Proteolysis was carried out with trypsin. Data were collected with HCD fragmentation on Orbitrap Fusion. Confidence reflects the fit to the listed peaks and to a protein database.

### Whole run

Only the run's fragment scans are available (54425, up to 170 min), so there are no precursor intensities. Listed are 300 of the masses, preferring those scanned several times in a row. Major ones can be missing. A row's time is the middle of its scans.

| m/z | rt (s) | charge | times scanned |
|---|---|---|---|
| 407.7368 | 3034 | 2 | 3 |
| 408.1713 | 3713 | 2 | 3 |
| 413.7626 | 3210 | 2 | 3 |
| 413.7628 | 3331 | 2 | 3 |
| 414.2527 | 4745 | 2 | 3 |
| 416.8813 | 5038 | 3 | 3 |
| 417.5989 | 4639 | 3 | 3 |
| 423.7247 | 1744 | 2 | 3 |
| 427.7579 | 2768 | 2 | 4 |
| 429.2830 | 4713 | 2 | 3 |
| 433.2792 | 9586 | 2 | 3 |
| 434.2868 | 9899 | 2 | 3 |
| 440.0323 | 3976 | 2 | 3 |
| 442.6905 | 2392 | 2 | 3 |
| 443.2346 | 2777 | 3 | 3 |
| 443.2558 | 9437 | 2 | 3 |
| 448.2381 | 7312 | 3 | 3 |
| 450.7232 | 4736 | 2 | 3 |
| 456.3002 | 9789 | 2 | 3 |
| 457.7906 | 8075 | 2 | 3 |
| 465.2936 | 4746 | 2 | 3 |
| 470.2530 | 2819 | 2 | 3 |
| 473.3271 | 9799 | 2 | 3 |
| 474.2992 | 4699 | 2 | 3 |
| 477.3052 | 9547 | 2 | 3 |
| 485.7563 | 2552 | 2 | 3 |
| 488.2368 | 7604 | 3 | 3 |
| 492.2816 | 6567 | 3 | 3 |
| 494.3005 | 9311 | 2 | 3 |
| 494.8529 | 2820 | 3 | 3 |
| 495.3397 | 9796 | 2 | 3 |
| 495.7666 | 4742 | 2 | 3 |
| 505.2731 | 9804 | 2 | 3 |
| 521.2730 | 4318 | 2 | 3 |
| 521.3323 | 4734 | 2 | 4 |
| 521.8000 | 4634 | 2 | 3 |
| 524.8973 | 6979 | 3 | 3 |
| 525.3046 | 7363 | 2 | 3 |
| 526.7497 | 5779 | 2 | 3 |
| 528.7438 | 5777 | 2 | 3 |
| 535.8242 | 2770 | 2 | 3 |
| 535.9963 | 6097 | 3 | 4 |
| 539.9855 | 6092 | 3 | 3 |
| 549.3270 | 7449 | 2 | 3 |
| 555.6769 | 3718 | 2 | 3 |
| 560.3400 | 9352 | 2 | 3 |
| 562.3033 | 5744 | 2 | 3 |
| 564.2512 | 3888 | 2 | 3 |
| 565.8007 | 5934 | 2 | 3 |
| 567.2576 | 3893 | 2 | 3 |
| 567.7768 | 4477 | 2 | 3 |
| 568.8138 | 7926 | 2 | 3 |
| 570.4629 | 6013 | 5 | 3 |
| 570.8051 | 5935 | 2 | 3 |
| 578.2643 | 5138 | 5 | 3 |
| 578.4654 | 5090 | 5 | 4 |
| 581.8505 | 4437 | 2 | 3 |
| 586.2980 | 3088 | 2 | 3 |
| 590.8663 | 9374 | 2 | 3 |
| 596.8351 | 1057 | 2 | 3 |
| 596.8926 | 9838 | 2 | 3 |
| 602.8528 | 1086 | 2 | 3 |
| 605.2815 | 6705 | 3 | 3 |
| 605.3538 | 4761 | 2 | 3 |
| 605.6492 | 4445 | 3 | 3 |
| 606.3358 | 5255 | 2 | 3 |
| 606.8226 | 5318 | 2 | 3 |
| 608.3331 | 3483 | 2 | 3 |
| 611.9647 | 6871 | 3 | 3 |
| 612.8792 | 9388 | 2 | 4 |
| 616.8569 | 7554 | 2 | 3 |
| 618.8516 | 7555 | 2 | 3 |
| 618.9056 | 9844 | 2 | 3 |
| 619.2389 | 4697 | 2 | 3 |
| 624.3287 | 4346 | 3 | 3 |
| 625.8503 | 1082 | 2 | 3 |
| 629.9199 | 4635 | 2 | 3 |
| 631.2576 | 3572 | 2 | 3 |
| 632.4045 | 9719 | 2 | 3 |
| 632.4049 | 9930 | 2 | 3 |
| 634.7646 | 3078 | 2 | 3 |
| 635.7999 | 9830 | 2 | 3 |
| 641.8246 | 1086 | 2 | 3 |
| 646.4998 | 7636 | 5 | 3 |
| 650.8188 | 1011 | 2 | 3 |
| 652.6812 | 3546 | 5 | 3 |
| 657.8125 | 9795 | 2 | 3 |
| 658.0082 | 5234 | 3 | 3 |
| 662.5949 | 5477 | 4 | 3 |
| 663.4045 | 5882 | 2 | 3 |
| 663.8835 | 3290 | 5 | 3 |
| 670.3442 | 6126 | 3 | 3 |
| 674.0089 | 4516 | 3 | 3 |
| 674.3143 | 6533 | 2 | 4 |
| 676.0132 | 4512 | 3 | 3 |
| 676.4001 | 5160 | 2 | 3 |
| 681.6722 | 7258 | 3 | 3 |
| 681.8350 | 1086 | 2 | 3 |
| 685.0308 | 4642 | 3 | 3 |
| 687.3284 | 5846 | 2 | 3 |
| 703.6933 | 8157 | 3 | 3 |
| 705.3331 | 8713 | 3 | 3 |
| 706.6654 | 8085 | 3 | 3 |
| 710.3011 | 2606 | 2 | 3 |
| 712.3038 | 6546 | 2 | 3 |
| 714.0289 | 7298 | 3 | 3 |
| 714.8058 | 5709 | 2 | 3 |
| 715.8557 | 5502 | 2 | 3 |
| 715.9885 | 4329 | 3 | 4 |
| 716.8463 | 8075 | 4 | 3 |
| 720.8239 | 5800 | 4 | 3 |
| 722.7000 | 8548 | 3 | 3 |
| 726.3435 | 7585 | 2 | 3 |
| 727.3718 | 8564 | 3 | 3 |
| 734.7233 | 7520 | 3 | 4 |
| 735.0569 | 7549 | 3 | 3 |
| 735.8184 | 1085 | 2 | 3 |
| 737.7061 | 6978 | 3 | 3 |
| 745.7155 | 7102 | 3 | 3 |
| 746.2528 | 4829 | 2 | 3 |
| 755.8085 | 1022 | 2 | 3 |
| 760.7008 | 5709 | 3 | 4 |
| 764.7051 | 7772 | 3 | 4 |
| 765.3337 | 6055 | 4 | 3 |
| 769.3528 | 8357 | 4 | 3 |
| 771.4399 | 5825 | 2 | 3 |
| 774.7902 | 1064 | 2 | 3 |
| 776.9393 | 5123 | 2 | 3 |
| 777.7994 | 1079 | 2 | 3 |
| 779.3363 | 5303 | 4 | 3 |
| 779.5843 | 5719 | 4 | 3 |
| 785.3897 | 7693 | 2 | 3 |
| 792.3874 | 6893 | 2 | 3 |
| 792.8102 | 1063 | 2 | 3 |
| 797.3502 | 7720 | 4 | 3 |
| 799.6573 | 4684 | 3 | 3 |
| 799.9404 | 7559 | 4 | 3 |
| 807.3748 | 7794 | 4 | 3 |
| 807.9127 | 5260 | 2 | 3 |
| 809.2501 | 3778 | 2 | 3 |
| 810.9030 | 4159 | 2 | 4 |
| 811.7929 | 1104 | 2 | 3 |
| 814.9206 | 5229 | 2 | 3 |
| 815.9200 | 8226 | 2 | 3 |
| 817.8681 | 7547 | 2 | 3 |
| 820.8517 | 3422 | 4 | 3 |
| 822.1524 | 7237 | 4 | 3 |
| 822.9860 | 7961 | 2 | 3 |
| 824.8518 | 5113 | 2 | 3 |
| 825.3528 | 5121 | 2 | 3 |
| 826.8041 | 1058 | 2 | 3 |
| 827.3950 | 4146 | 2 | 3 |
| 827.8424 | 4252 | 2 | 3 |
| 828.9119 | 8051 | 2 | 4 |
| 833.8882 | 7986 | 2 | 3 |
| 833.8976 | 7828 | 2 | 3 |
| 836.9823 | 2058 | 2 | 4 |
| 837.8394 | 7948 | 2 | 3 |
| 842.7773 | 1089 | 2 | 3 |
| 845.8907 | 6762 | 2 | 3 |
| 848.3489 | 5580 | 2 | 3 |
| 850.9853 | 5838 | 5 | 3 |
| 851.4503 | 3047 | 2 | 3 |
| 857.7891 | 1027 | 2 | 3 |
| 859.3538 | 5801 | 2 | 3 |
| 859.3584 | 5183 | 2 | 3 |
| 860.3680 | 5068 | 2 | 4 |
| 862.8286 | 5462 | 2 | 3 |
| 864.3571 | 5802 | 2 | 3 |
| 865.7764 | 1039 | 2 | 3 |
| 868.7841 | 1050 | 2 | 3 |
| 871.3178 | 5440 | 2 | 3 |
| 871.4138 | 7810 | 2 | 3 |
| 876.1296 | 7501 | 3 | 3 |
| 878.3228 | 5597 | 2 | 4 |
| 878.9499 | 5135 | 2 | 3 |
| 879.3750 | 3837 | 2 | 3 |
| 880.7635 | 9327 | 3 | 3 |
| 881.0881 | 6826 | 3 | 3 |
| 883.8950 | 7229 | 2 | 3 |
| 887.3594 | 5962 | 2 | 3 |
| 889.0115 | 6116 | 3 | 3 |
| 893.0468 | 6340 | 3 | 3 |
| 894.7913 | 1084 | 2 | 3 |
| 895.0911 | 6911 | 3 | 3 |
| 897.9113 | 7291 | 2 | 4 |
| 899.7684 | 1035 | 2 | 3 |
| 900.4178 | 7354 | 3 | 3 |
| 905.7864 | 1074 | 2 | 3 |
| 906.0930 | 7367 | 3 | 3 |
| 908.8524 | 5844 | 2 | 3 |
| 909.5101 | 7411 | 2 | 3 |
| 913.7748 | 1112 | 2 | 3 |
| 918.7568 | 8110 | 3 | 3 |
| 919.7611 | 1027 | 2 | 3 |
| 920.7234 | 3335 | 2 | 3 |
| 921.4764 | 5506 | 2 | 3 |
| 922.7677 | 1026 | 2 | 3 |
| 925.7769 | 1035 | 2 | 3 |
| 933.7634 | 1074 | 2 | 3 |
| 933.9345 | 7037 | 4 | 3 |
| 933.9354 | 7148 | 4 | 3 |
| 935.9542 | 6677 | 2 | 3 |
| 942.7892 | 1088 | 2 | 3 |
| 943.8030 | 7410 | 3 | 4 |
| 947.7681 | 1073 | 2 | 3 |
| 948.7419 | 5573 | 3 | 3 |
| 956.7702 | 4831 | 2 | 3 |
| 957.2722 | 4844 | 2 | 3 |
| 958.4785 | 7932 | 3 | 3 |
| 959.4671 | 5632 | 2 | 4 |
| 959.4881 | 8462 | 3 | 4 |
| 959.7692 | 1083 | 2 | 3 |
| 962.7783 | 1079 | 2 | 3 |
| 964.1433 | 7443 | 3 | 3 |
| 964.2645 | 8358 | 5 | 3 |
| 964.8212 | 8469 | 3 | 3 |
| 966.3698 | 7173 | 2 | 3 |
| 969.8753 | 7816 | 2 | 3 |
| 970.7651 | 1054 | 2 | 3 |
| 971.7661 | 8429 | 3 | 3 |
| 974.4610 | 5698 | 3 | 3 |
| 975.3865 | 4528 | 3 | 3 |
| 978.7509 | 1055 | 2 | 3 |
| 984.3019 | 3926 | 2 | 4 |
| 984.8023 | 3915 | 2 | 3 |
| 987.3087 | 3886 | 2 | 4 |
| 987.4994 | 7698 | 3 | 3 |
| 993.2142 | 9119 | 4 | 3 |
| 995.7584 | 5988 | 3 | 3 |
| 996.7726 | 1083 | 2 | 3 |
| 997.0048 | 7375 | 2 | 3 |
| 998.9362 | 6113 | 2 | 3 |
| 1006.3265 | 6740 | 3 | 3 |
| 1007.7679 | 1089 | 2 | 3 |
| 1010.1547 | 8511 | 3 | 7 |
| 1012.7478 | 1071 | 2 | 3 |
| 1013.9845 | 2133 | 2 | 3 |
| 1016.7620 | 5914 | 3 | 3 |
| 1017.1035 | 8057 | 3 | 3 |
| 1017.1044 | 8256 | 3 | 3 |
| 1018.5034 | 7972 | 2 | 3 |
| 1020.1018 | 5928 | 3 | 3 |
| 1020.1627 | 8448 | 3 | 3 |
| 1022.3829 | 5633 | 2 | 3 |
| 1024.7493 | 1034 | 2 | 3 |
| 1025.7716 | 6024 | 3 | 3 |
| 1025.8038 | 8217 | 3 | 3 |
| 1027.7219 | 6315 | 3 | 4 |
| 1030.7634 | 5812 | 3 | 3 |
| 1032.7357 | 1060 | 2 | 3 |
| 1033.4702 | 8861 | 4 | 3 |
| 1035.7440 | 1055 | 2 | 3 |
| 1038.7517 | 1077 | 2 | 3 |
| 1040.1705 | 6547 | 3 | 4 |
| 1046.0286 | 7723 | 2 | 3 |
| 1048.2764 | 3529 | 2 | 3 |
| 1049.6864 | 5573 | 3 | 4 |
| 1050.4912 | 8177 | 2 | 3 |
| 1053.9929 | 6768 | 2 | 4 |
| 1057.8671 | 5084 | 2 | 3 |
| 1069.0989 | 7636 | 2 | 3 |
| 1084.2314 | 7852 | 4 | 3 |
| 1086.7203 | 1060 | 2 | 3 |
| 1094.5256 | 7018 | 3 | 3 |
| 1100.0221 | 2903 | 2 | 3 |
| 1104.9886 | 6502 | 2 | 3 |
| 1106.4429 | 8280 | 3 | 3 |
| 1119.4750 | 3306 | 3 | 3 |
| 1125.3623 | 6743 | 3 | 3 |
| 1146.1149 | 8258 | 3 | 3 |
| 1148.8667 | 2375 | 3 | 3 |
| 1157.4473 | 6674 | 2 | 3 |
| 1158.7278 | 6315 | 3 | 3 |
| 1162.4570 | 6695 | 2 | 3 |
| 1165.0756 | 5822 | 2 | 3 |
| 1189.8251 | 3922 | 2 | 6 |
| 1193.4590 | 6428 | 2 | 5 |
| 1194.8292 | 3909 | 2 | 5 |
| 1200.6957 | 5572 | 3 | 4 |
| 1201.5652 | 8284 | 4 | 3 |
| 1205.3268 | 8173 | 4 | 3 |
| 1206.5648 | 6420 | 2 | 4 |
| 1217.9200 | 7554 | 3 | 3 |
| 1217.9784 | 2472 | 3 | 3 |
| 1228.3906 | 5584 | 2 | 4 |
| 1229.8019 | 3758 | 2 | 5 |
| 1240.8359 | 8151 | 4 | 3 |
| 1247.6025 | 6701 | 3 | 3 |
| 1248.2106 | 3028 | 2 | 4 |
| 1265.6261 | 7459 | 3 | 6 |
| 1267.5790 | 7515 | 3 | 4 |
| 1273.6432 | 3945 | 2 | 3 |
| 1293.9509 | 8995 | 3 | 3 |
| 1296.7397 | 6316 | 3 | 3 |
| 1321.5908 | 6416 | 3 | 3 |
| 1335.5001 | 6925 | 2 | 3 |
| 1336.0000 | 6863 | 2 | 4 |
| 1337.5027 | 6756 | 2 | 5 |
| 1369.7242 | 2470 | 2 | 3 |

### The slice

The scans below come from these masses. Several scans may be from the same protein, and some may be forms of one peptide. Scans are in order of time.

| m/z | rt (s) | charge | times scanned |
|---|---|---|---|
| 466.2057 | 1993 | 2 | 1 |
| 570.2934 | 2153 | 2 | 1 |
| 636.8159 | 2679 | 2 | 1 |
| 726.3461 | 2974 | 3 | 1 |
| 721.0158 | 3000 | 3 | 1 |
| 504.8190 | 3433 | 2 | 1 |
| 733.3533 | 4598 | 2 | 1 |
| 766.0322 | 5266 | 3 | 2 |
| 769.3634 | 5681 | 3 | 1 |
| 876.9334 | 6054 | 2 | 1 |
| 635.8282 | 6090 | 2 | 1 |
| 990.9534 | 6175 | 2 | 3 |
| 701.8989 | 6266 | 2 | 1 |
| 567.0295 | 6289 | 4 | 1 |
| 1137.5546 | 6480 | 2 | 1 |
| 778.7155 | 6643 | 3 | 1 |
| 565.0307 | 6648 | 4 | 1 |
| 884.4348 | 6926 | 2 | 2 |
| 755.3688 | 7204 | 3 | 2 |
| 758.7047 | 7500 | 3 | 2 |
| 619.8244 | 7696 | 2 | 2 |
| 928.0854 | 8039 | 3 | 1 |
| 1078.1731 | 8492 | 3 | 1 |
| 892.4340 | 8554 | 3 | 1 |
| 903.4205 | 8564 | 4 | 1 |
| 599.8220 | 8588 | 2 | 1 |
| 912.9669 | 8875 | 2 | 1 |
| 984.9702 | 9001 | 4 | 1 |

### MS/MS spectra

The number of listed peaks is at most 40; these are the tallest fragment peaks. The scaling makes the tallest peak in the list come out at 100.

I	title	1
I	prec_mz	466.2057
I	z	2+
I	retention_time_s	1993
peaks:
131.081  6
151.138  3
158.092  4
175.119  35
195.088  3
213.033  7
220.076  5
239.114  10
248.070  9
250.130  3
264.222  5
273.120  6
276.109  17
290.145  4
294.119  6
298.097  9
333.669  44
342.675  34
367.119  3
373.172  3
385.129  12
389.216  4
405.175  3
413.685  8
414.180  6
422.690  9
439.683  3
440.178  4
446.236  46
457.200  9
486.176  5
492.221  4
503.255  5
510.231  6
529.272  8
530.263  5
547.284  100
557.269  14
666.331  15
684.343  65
Peak labels: 547.284 y5; 684.343 y6; 446.236 y4; 333.669 y6-H2O++; 175.119 y1; 342.675 y6++; 666.331 y6-H2O; 385.129 b3; 239.114 int. HT; 248.070 b2; 457.200 parent-H2O++; 298.097 int. C[Carbamidomethyl]H; 422.690 y7++; 529.272 y5-H2O; 413.685 y7-H2O++; 273.120 y2-NH3; 414.180 y7-NH3++; 486.176 b4; 220.076 a2; 290.145 y2; 158.092 y1-NH3; 389.216 y3; 373.172 int. TGVD; 367.119 b3-H2O
Peptide: SC[Carbamidomethyl]HTGVDR (99%)

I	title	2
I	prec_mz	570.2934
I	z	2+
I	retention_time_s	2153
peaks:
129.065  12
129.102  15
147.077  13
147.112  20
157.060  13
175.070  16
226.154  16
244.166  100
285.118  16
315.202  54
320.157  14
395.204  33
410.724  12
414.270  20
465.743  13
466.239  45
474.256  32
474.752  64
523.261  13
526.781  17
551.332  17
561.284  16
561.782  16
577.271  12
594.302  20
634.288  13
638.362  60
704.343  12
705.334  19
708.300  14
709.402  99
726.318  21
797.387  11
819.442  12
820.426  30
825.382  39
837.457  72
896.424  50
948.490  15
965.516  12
Peak labels: 244.166 y2; 709.402 y7; 837.457 y8; 474.752 y9-NH3++; 638.362 y6; 315.202 y3; 896.424 b9; 825.382 b8; 395.204 int. ASHV; 474.256 y9-H2O++; 820.426 y8-NH3; 726.318 b7; 147.112 y1; 414.270 y4; 526.781 y10++; 551.332 y5; 285.118 b3-H2O; 226.154 y2-H2O; 175.070 b2; 561.782 parent-NH3++; 561.284 parent-H2O++; 948.490 y9-NH3; 129.102 y1-H2O; 708.300 b7-H2O; 147.077 a2; 157.060 b2-H2O; 410.724 y8-NH3++; 965.516 y9; 819.442 y8-H2O; 797.387 a8
Peptide: SSQQASHVAPK (99%)

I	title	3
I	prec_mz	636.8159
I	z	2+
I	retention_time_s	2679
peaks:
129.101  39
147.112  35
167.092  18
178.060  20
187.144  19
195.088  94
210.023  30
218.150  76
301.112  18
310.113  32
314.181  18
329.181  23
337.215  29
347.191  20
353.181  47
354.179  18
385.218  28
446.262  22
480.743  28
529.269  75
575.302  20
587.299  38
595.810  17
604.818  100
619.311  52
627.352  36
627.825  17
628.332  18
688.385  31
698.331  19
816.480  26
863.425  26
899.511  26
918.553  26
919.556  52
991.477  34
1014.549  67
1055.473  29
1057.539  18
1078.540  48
Peak labels: 604.818 parent-CH4SO++; 195.088 b2; 218.150 y2; 1014.549 y9-CH4SO; 1078.540 y9; 129.101 y1-H2O; 147.112 y1; 991.477 b9-CH4SO; 310.113 b3; 688.385 y6; 1055.473 b9; 816.480 y7; 899.511 y8-CH4SO; 329.181 y3-H2O; 446.262 y4; 347.191 y3; 575.302 y5; 698.331 b6; 167.092 a2
Peptide: GHDM[Oxidation]KIEVEAK (99%)

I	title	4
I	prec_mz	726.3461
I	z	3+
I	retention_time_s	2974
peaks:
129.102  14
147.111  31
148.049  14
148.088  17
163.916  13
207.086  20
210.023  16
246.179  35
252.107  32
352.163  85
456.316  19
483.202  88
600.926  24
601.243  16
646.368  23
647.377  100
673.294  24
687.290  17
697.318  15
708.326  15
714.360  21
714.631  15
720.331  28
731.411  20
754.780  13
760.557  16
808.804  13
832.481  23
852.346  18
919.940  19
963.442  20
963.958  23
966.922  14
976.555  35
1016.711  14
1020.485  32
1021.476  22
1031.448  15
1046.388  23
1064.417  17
Peak labels: no assignments
Peptide: unidentified

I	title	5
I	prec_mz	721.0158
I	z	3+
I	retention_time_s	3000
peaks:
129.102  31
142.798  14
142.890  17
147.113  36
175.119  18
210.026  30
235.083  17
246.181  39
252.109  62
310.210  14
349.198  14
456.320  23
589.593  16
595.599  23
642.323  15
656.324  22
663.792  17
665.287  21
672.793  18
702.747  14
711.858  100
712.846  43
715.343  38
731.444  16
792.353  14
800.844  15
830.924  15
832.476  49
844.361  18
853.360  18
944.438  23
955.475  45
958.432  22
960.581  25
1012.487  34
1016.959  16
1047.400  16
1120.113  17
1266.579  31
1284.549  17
Peak labels: 252.109 b2; 832.476 y8; 955.475 y17++; 246.181 y2; 715.343 parent-NH3+++; 147.113 y1; 1012.487 y18++; 129.102 y1-H2O; 960.581 y9; 456.320 y4; 958.432 b17++; 665.287 b11++; 844.361 b15-H2O++; 853.360 b15++; 235.083 b2-NH3; 1047.400 b9-NH3; 800.844 b14-H2O++; 310.210 int. PIV
Peptide: HNSYTC[Carbamidomethyl]EATHKTSTSPIVK (90%)

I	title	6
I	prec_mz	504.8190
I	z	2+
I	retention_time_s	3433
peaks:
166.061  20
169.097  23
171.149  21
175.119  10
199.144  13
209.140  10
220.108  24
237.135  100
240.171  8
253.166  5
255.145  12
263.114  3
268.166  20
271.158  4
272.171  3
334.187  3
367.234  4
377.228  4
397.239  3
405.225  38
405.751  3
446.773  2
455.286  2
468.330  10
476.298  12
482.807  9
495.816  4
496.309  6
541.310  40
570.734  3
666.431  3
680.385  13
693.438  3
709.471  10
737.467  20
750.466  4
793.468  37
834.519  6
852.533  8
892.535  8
Peak labels: 541.310 y5; 793.468 y7-NH3; 169.097 int. AP; 171.149 a2; 737.467 b7; 199.144 b2; 680.385 y6-NH3; 255.145 y2-NH3; 468.330 b4; 709.471 a7; 175.119 y1; 892.535 y8-NH3; 496.309 parent-NH3++; 834.519 b8; 271.158 y5++; 495.816 parent-H2O++; 405.751 y7++; 397.239 y7-NH3++; 272.171 y2; 666.431 b6; 446.773 y8-NH3++; 455.286 y8++
Peptide: VVLRPTAPR (99%)

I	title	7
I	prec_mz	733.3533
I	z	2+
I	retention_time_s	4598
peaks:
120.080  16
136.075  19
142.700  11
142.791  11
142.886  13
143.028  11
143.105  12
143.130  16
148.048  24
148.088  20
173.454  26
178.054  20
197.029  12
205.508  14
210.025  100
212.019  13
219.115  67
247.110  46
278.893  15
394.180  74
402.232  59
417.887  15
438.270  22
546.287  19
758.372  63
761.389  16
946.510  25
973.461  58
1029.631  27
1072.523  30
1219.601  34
Peak labels: 394.180 b3; 219.115 a2; 758.372 y8; 402.232 y4; 973.461 y10; 247.110 b2; 1219.601 y12; 1072.523 y11; 546.287 y6; 120.080 imm. F
Peptide: M[Oxidation]VFVTNPDGSPASK (90%)

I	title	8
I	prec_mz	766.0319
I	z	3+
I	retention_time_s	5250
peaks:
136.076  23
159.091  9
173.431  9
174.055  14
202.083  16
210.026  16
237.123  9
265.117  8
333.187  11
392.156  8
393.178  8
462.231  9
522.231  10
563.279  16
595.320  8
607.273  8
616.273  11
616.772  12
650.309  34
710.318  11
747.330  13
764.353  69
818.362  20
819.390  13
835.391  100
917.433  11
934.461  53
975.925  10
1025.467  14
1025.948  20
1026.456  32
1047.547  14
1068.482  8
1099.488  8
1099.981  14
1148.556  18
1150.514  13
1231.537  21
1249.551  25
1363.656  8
Peak labels: 835.391 y8; 764.353 y7; 934.461 y9; 650.309 y6; 1249.551 b10; 136.076 imm. Y; 1231.537 b10-H2O; 818.362 y8-NH3; 563.279 y5; 202.083 int. NS; 1047.547 y10; 747.330 y7-NH3; 616.772 b10-NH3++; 333.187 y3; 710.318 b5; 616.273 b10-H2O++; 917.433 y9-NH3; 462.231 y4; 159.091 imm. W; 237.123 a2; 265.117 b2; 393.178 b3
Peptide: YTQVW[Dioxidation]SHDVTIVANSTEASR (85%)

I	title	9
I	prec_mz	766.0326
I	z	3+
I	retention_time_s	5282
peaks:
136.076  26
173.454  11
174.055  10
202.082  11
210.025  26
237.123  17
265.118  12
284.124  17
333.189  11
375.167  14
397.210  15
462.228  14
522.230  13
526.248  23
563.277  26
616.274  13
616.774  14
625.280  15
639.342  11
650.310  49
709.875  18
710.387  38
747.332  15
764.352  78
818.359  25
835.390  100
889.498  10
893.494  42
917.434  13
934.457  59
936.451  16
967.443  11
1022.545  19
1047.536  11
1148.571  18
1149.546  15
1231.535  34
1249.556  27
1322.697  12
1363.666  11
Same precursor as scan 8. Recurring here: scan 8's y3, y4, y5, y6, y7, y8, y9 and y10.
Peak labels: 835.390 y8; 764.352 y7; 934.457 y9; 650.310 y6; 1231.535 b10-H2O; 1249.556 b10; 563.277 y5; 136.076 imm. Y; 818.359 y8-NH3; 237.123 a2; 747.332 y7-NH3; 625.280 b10++; 616.774 b10-H2O++ isotope; 462.228 y4; 375.167 b3-H2O; 616.274 b10-H2O++; 917.434 y9-NH3; 265.118 b2; 333.189 y3; 202.082 int. NS; 1047.536 y10
Peptide: YTQVW[Dioxidation]SHDVTIVANSTEASR (85%)

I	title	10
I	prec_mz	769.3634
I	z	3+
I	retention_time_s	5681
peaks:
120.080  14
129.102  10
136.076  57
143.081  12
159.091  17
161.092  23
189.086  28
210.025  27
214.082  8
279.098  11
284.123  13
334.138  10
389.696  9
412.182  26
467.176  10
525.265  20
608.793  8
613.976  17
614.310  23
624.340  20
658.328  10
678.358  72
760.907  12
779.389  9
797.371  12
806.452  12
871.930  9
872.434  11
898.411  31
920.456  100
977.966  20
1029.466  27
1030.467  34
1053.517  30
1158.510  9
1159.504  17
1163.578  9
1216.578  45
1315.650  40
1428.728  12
Peak labels: 920.456 y16++; 678.358 y6; 136.076 imm. Y; 1216.578 y10; 1315.650 y11; 1053.517 y9; 189.086 b2; 412.182 int. PGEQ; 161.092 a2; 525.265 int. PGEQI; 977.966 y17++; 284.123 int. PGE; 806.452 y7; 1428.728 y12; 872.434 y15++ isotope; 279.098 int. YD; 334.138 b3-H2O; 467.176 b4; 658.328 y11++; 871.930 y15++; 608.793 y10++
Peptide: TSYDPGEQIVYSC[Carbamidomethyl]KPGYVSR (99%)

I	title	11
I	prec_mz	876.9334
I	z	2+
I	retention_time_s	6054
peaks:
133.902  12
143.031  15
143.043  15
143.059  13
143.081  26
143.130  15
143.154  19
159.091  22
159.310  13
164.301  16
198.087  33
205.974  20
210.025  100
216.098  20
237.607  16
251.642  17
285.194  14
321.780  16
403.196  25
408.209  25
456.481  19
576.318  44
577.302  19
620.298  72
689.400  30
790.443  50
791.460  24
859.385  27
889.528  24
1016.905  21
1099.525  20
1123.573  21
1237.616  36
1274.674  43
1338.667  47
Peak labels: 790.443 y7; 1338.667 y12; 576.318 y5; 1274.674 y12-CH4SO; 1237.616 y11; 198.087 b3-H2O; 689.400 y6; 889.528 y8; 1123.573 y10; 216.098 b3
Peptide: GSAAQTNSM[Oxidation]VTLGC[Carbamidomethyl]LVK (99%)

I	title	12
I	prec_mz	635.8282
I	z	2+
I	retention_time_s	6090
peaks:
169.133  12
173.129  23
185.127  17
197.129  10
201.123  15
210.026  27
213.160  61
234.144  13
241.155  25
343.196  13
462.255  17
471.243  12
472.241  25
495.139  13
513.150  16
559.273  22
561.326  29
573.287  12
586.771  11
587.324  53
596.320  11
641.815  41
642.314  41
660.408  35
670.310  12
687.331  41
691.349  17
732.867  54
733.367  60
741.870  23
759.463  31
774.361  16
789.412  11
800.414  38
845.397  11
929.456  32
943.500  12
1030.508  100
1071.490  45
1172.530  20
Peak labels: 213.160 b2; 929.456 y9; 472.241 y4; 185.127 y1; 343.196 y3; 573.287 y5
Peptide: VLEAPSTTEASR[Label:13C(6)15N(4)] (90%); VIEEIPQAEDK (5%)
Different peptides fit this precursor.

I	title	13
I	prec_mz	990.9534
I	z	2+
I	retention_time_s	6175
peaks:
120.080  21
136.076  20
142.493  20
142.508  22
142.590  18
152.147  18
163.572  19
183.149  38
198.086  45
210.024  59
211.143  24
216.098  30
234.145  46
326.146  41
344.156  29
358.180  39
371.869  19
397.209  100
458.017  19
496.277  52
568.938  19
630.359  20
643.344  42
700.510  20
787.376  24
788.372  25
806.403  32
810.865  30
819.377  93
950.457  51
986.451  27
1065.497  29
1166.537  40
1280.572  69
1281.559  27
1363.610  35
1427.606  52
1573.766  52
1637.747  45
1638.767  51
Peak labels: 397.209 y3; 819.377 y14++; 1280.572 y11; 496.277 y4; 1427.606 y12; 950.457 y8; 234.145 y2; 1637.747 y14; 198.086 b2-H2O; 643.344 y5; 326.146 b3-H2O; 1166.537 y10; 358.180 int. PIM[Oxidation]; 183.149 int. PI-CO; 1363.610 y12-CH4SO; 806.403 y6; 216.098 b2; 810.865 y14-NH3++; 1065.497 y9; 344.156 b3; 787.376 y14-CH4SO++; 211.143 int. PI; 120.080 imm. F; 136.076 imm. Y
Peptide: NTQPIM[Oxidation]NTN[Deamidated]GSYFVYSK (99%)

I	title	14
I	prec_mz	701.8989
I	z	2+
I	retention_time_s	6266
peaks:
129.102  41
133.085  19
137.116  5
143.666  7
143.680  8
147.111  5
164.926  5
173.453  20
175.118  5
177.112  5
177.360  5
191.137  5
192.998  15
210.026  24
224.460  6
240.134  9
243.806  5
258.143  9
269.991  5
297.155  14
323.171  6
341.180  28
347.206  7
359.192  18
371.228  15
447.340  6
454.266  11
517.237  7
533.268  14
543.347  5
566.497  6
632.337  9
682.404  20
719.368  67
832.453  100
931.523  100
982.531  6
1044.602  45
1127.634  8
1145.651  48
Peak labels: 931.523 y9; 832.453 y8; 719.368 y7; 1145.651 y11; 1044.602 y10; 341.180 b3-H2O; 359.192 b3; 533.268 y5; 454.266 b4-H2O; 258.143 b2; 632.337 y6; 240.134 b2-H2O; 1127.634 b11; 347.206 y3; 175.118 y1
Peptide: [Acetyl]-SKTIVLSVGEATR (98%)

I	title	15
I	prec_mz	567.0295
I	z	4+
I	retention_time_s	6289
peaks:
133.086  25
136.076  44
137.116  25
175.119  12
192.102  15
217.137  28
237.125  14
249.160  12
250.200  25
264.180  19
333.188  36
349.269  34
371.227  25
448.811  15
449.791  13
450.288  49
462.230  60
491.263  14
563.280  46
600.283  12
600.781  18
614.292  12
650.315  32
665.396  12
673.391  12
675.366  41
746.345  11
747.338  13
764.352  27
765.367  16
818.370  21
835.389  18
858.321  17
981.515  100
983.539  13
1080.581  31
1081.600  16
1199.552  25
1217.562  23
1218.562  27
Peak labels: 462.230 y4; 563.280 y5; 136.076 imm. Y; 333.188 y3; 650.315 y6; 1218.562 b10 isotope; 764.352 y7; 1199.552 b10-H2O; 1217.562 b10; 818.370 y8-NH3; 835.389 y8; 600.781 b10-NH3++; 765.367 b6; 237.125 a2; 747.338 b6-H2O; 600.283 b10-H2O++; 175.119 y1; 746.345 y7-H2O
Peptide: YTQVWSHDVTIVANSTEASR picked at isotope +1 (90%)

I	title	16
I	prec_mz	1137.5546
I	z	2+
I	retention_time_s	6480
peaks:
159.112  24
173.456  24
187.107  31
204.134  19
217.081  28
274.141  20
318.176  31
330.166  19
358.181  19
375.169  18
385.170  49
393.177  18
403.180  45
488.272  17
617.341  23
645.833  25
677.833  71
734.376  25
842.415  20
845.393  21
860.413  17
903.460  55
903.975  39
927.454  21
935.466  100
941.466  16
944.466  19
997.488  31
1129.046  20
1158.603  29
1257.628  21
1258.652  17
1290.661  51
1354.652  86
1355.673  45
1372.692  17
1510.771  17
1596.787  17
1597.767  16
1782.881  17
Peak labels: 677.833 y13-H2O++; 1355.673 y13-NH3; 1158.603 y11; 845.393 y8; 927.454 y9-NH3; 842.415 b15-H2O++; 1129.046 parent-NH3++; 944.466 y9; 375.169 b3-H2O; 393.177 b3; 1372.692 y13; 1596.787 y15; 1782.881 y16; 941.466 y17++; 1597.767 b14-NH3
Peptide: YTQVWSHDVTIVANSTEASR[Label:13C(6)15N(4)] (90%)

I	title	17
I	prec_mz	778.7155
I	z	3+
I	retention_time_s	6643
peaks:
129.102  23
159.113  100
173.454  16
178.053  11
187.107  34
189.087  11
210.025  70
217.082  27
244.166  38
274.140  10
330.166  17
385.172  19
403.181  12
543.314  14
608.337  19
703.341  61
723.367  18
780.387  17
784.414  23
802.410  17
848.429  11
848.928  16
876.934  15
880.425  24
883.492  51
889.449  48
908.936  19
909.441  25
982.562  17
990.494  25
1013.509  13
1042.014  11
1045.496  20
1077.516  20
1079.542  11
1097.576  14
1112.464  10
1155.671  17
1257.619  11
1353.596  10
Peak labels: 703.341 y6; 883.492 b8; 889.449 y8; 244.166 y2; 990.494 y9; 129.102 y1-H2O; 784.414 b7; 1077.516 y10; 802.410 y7; 982.562 b9; 543.314 y5; 1097.576 b10; 1257.619 b11
Peptide: LKLDQADVVDC[Carbamidomethyl]STSVC[Carbamidomethyl]GELPK (99%)

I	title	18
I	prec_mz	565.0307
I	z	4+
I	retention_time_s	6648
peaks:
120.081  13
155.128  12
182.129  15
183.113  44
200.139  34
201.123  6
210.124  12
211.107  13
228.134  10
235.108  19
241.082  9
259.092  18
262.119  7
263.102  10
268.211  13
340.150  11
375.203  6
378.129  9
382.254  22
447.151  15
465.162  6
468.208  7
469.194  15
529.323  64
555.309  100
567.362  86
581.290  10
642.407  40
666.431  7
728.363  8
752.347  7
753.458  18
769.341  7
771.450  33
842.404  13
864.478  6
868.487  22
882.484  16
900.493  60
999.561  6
Peak labels: no assignments
Peptide: unidentified

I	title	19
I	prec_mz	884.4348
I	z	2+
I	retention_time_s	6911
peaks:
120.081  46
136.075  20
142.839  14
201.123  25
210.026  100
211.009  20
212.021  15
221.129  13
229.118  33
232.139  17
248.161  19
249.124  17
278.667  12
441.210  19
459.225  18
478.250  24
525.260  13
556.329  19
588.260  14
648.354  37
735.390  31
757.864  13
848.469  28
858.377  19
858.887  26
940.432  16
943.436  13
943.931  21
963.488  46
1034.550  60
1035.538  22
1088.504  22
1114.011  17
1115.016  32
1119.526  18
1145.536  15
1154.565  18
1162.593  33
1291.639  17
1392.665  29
Peak labels: 120.081 imm. F; 963.488 y9; 648.354 y6; 1162.593 y11; 229.118 b2; 735.390 y7; 1392.665 y13; 848.469 y8; 201.123 a2; 478.250 y4; 248.161 y2; 459.225 b4-H2O; 1291.639 y12; 249.124 int. FT; 588.260 b5-H2O; 221.129 int. FT-CO
Peptide: EVFTEQADLSGITETK (99%)

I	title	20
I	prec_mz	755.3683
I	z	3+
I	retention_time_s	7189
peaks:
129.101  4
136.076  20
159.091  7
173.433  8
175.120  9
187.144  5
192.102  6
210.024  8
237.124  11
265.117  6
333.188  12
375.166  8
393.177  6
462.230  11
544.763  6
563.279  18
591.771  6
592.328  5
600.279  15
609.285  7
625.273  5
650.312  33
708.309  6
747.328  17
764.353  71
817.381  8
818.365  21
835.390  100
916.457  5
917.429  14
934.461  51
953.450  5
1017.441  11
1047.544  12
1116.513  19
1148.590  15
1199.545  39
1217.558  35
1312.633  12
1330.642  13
Compared with scan 16, this peptide measures about 10.01 Da lighter. The peaks in common include scan 16's b3. Shifted by that mass: that scan's y8 to 835.390, y9 to 934.461, y11 to 1148.590.
Peak labels: 835.390 y8; 764.353 y7; 934.461 y9; 1199.545 b10-H2O; 1217.558 b10; 650.312 y6; 818.365 y8-NH3; 136.076 imm. Y; 1116.513 b9; 563.279 y5; 747.328 y7-NH3; 600.279 b10-H2O++; 1148.590 y11; 917.429 y9-NH3; 1330.642 b11; 1047.544 y10; 1312.633 b11-H2O; 333.188 y3; 1017.441 b8; 237.124 a2; 462.230 y4; 175.120 y1; 817.381 y8-H2O; 375.166 b3-H2O; 609.285 b10++; 159.091 imm. W; 265.117 b2; 393.177 b3
Peptide: YTQVWSHDVTIVANSTEASR (99%)

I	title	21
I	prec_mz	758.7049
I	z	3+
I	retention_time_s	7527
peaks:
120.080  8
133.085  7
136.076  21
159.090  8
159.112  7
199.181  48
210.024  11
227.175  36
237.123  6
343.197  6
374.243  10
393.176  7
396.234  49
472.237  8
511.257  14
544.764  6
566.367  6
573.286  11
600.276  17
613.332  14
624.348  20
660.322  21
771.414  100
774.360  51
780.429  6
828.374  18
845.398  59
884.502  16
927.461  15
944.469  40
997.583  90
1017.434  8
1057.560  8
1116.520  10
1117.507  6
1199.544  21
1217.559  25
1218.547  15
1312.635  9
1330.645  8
Same neutral mass as scan 16, at another charge, but 17 min later. Shared peaks include that scan's b3, y8 and y9.
Peak labels: 845.398 y8; 774.360 y7; 944.469 y9; 1217.559 b10; 1199.544 b10-H2O; 136.076 imm. Y; 660.322 y6; 828.374 y8-NH3; 600.276 b10-H2O++; 573.286 y5; 1116.520 b9; 1312.635 b11-H2O; 472.237 y4; 1017.434 b8; 1330.645 b11; 1057.560 y10; 159.090 imm. W; 393.176 b3; 343.197 y3; 237.123 a2
Peptide: YTQVWSHDVTIVANSTEASR[Label:13C(6)15N(4)] (99%)

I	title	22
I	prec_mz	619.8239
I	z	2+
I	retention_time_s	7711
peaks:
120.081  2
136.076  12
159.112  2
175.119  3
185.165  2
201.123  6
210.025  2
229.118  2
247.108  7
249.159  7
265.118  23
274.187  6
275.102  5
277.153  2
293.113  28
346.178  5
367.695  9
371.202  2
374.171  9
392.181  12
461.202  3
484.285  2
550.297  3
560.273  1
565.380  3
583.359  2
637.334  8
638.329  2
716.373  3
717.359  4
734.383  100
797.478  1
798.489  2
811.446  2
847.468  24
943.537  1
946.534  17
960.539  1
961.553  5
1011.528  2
Peak labels: 734.383 y6; 293.113 b2; 847.468 y7; 265.118 a2; 946.534 y8; 136.076 imm. Y; 392.181 b3; 374.171 b3-H2O; 367.695 y6++; 637.334 y5; 274.187 y2; 201.123 int. EV-CO; 275.102 b2-H2O; 717.359 y6-NH3; 175.119 y1; 550.297 y4; 716.373 y6-H2O; 461.202 int. PSFE; 120.081 imm. F; 229.118 int. EV; 560.273 int. PSFEV
Peptide: EYVLPSFEVR (99%)

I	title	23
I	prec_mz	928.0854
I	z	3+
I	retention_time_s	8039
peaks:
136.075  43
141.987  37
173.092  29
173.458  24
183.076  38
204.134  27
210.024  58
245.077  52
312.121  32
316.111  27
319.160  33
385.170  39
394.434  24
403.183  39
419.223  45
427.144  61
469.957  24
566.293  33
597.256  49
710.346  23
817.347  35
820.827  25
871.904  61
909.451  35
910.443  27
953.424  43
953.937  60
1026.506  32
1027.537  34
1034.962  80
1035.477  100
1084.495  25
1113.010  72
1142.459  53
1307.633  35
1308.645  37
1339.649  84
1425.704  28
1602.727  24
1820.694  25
Peak labels: 1034.962 y18++; 1113.010 y20++; 871.904 y16++; 427.144 b4-H2O; 245.077 int. ED; 597.256 b6-H2O; 419.223 y5; 136.075 imm. Y; 953.424 y17++; 183.076 b2-H2O; 1308.645 y13 isotope; 909.451 y9-H2O; 1307.633 y13; 566.293 y6; 1026.506 y10; 312.121 b3-H2O; 173.092 a2; 316.111 int. AED; 910.443 y9-NH3; 1084.495 y19++
Peptide: EAEDLGVYYC[Carbamidomethyl]FQGSHVPYTFGGGTK (90%)

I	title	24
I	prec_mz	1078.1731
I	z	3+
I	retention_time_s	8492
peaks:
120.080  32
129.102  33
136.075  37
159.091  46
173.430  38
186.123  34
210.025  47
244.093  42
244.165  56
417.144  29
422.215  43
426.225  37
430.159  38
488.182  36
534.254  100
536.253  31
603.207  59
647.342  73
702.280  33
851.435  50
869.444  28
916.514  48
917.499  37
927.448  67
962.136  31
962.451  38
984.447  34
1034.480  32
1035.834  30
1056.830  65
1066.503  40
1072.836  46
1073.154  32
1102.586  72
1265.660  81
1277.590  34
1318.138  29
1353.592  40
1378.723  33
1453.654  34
Peak labels: 534.254 y5; 1265.660 y11; 647.342 y6; 1102.586 y10; 851.435 y15++; 916.514 y9; 159.091 imm. W; 422.215 b4; 244.093 int. QD; 1066.503 y19++; 136.075 imm. Y; 186.123 a2; 984.447 b18++; 129.102 y1-H2O; 1378.723 y12; 536.253 b5
Peptide: NVAHNSLM[Oxidation]AM[Oxidation]AEETGEHLYWGLVLGSQDK (90%)

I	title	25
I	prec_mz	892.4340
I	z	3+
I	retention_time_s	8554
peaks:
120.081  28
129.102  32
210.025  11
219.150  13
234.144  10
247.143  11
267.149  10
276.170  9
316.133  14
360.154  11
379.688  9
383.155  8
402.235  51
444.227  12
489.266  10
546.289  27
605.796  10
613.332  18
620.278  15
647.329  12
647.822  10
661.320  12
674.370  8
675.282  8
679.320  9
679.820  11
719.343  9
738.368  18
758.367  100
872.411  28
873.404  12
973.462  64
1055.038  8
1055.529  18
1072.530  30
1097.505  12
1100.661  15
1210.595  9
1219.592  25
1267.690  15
Relative to scan 7, this peptide measures about 1209.59 Da heavier. Shared peaks include scan 7's y4, y6, y8, y10, y11 and y12.
Peak labels: 758.367 y8; 973.462 y10; 402.235 y4; 129.102 y1-H2O; 1072.530 y11; 872.411 y9; 120.081 imm. F; 546.289 y6; 1219.592 y12; 738.368 b6; 620.278 int. PFDLM[Oxidation]; 316.133 int. PAM[Oxidation]; 219.150 int. VF-CO; 1097.505 b9; 444.227 int. KPAM[Oxidation]; 661.320 y7; 360.154 int. PFD; 679.820 b11++ isotope; 247.143 int. VF; 267.149 a2; 234.144 y2; 605.796 b10++; 489.266 y5; 719.343 int. PFDLM[Oxidation]V; 379.688 y8++; 679.320 b11++; 276.170 int. FK; 1210.595 b10; 675.282 int. PAM[Oxidation]PFD; 674.370 b6-CH4SO
Peptide: FFKPAM[Oxidation]PFDLM[Oxidation]VFVTNPDGSPASK (99%)

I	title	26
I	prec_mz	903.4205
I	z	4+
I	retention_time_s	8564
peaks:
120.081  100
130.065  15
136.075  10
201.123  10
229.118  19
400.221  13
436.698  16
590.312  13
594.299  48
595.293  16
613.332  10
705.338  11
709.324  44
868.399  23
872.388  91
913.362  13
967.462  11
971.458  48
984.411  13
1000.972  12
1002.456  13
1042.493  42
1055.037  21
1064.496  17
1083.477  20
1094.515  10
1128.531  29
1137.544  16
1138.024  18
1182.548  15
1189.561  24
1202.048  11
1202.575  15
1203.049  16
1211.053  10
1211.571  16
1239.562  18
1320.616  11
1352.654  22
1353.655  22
Peak labels: 120.081 imm. F; 872.388 y8; 594.299 y6; 971.458 y9; 709.324 y7; 1042.493 y10; 1189.561 y11; 1353.655 b13 isotope; 1352.654 b13; 1083.477 b10; 229.118 b2; 1138.024 b21++; 1239.562 b12; 436.698 y8++; 1203.049 b22-NH3++; 1211.571 b22++; 1182.548 b11; 984.411 b9; 400.221 y4; 1320.616 b24++; 1094.515 b20++; 201.123 a2; 136.075 imm. Y
Peptide: VEMEDAHTAVVGIPHGLDNW[Oxidation]SFFAVYDGHAGSR[Label:13C(6)15N(4)] (65%); VEMEDAHTAVVGIPH[Oxidation]GLDNWSFFAVYDGHAGSR[Label:13C(6)15N(4)] (20%); VEMEDAHTAVVGIP[Oxidation]HGLDNWSFFAVYDGHAGSR[Label:13C(6)15N(4)] (15%)
Too few site-determining ions to place the modification firmly.

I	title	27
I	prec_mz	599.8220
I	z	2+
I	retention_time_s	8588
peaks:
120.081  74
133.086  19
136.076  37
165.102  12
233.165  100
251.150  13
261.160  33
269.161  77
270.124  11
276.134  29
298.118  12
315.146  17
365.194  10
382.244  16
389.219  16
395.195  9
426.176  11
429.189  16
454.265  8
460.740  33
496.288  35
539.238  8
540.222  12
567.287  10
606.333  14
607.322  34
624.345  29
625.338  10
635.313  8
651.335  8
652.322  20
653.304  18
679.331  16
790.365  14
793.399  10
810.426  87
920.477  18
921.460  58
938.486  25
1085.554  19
Peak labels: 233.165 a2; 810.426 y6; 269.161 y2; 120.081 imm. F; 921.460 y7-NH3; 496.288 y4; 607.322 y5-NH3; 261.160 b2; 276.134 int. FQ; 624.345 y5; 938.486 y7; 1085.554 y8; 315.146 int. QW; 389.219 b3; 382.244 y3; 429.189 int. WQN; 251.150 y2-H2O; 793.399 y6-NH3; 365.194 int. NIH
Peptide: IFQWQNIHL (99%)

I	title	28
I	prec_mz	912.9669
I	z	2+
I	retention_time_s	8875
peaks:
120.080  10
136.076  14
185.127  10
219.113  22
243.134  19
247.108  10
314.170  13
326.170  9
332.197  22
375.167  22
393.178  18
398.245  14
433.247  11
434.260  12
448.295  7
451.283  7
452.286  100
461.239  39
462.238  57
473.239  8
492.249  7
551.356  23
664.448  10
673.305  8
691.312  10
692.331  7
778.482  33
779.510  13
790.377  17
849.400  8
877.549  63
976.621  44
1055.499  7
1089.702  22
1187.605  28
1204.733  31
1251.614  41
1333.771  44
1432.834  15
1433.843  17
Peak labels: 462.238 y4; 1251.614 y11; 461.239 b4; 1187.605 y11-CH4SO; 332.197 b3; 219.113 b2; 314.170 int. ALE; 433.247 a4; 691.312 int. PVEFSM; 120.080 imm. F; 326.170 int. PVE; 473.239 int. PVEF; 1055.499 y9
Peptide: FALEIPVEFSMVPM[Oxidation]AK (90%)

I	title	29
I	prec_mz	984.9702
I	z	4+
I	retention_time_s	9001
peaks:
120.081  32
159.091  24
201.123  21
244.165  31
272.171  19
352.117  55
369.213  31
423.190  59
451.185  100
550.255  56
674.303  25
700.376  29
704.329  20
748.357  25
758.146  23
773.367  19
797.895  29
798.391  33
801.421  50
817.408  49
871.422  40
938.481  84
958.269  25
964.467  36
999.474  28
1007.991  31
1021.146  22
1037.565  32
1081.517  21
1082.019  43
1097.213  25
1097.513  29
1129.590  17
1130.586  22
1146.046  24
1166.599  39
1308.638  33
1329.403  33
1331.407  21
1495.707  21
Peak labels: 451.185 b4; 938.481 y8; 423.190 a4; 550.255 b5; 352.117 b3; 801.421 y7; 1082.019 y18++ isotope; 871.422 y15++; 1166.599 y10; 964.467 b9; 798.391 y14++ isotope; 120.081 imm. F; 1037.565 y9; 1007.991 y17++; 700.376 y6; 797.895 y14++; 999.474 y17-NH3++; 748.357 y13++; 159.091 imm. W; 1495.707 y13; 1081.517 y18++; 201.123 b2; 272.171 y2
Peptide: VTC[Trioxidation]VVVDISKDDPEVQFSWFVDDVEVHTAQTQPR (40%)

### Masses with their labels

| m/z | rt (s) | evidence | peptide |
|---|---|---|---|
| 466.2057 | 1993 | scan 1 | SC[Carbamidomethyl]HTGVDR |
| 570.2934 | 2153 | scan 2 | SSQQASHVAPK |
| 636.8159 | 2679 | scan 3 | GHDM[Oxidation]KIEVEAK |
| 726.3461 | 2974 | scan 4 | not assigned |
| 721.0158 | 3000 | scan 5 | HNSYTC[Carbamidomethyl]EATHKTSTSPIVK |
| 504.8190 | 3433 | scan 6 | VVLRPTAPR |
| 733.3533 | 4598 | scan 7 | M[Oxidation]VFVTNPDGSPASK |
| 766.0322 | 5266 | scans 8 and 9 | YTQVW[Dioxidation]SHDVTIVANSTEASR |
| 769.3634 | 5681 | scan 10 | TSYDPGEQIVYSC[Carbamidomethyl]KPGYVSR |
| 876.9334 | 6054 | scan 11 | GSAAQTNSM[Oxidation]VTLGC[Carbamidomethyl]LVK |
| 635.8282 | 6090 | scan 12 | VLEAPSTTEASR[Label:13C(6)15N(4)] |
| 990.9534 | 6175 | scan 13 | NTQPIM[Oxidation]NTN[Deamidated]GSYFVYSK |
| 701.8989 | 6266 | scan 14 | [Acetyl]-SKTIVLSVGEATR |
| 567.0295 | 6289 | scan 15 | YTQVWSHDVTIVANSTEASR picked at isotope +1 |
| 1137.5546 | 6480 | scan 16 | YTQVWSHDVTIVANSTEASR[Label:13C(6)15N(4)] |
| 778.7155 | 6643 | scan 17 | LKLDQADVVDC[Carbamidomethyl]STSVC[Carbamidomethyl]GELPK |
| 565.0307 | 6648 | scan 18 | not assigned |
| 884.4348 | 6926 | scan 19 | EVFTEQADLSGITETK |
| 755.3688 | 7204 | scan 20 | YTQVWSHDVTIVANSTEASR |
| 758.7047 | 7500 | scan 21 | YTQVWSHDVTIVANSTEASR[Label:13C(6)15N(4)] |
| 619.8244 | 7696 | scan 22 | EYVLPSFEVR |
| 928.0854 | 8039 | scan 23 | EAEDLGVYYC[Carbamidomethyl]FQGSHVPYTFGGGTK |
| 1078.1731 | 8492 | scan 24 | NVAHNSLM[Oxidation]AM[Oxidation]AEETGEHLYWGLVLGSQDK |
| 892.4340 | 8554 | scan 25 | FFKPAM[Oxidation]PFDLM[Oxidation]VFVTNPDGSPASK |
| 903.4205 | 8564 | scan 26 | VEMEDAHTAVVGIPHGLDNW[Oxidation]SFFAVYDGHAGSR[Label:13C(6)15N(4)] (site uncertain) |
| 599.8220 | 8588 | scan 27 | IFQWQNIHL |
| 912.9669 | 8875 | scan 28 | FALEIPVEFSMVPM[Oxidation]AK |
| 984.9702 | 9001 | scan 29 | VTC[Trioxidation]VVVDISKDDPEVQFSWFVDDVEVHTAQTQPR (only a guess) |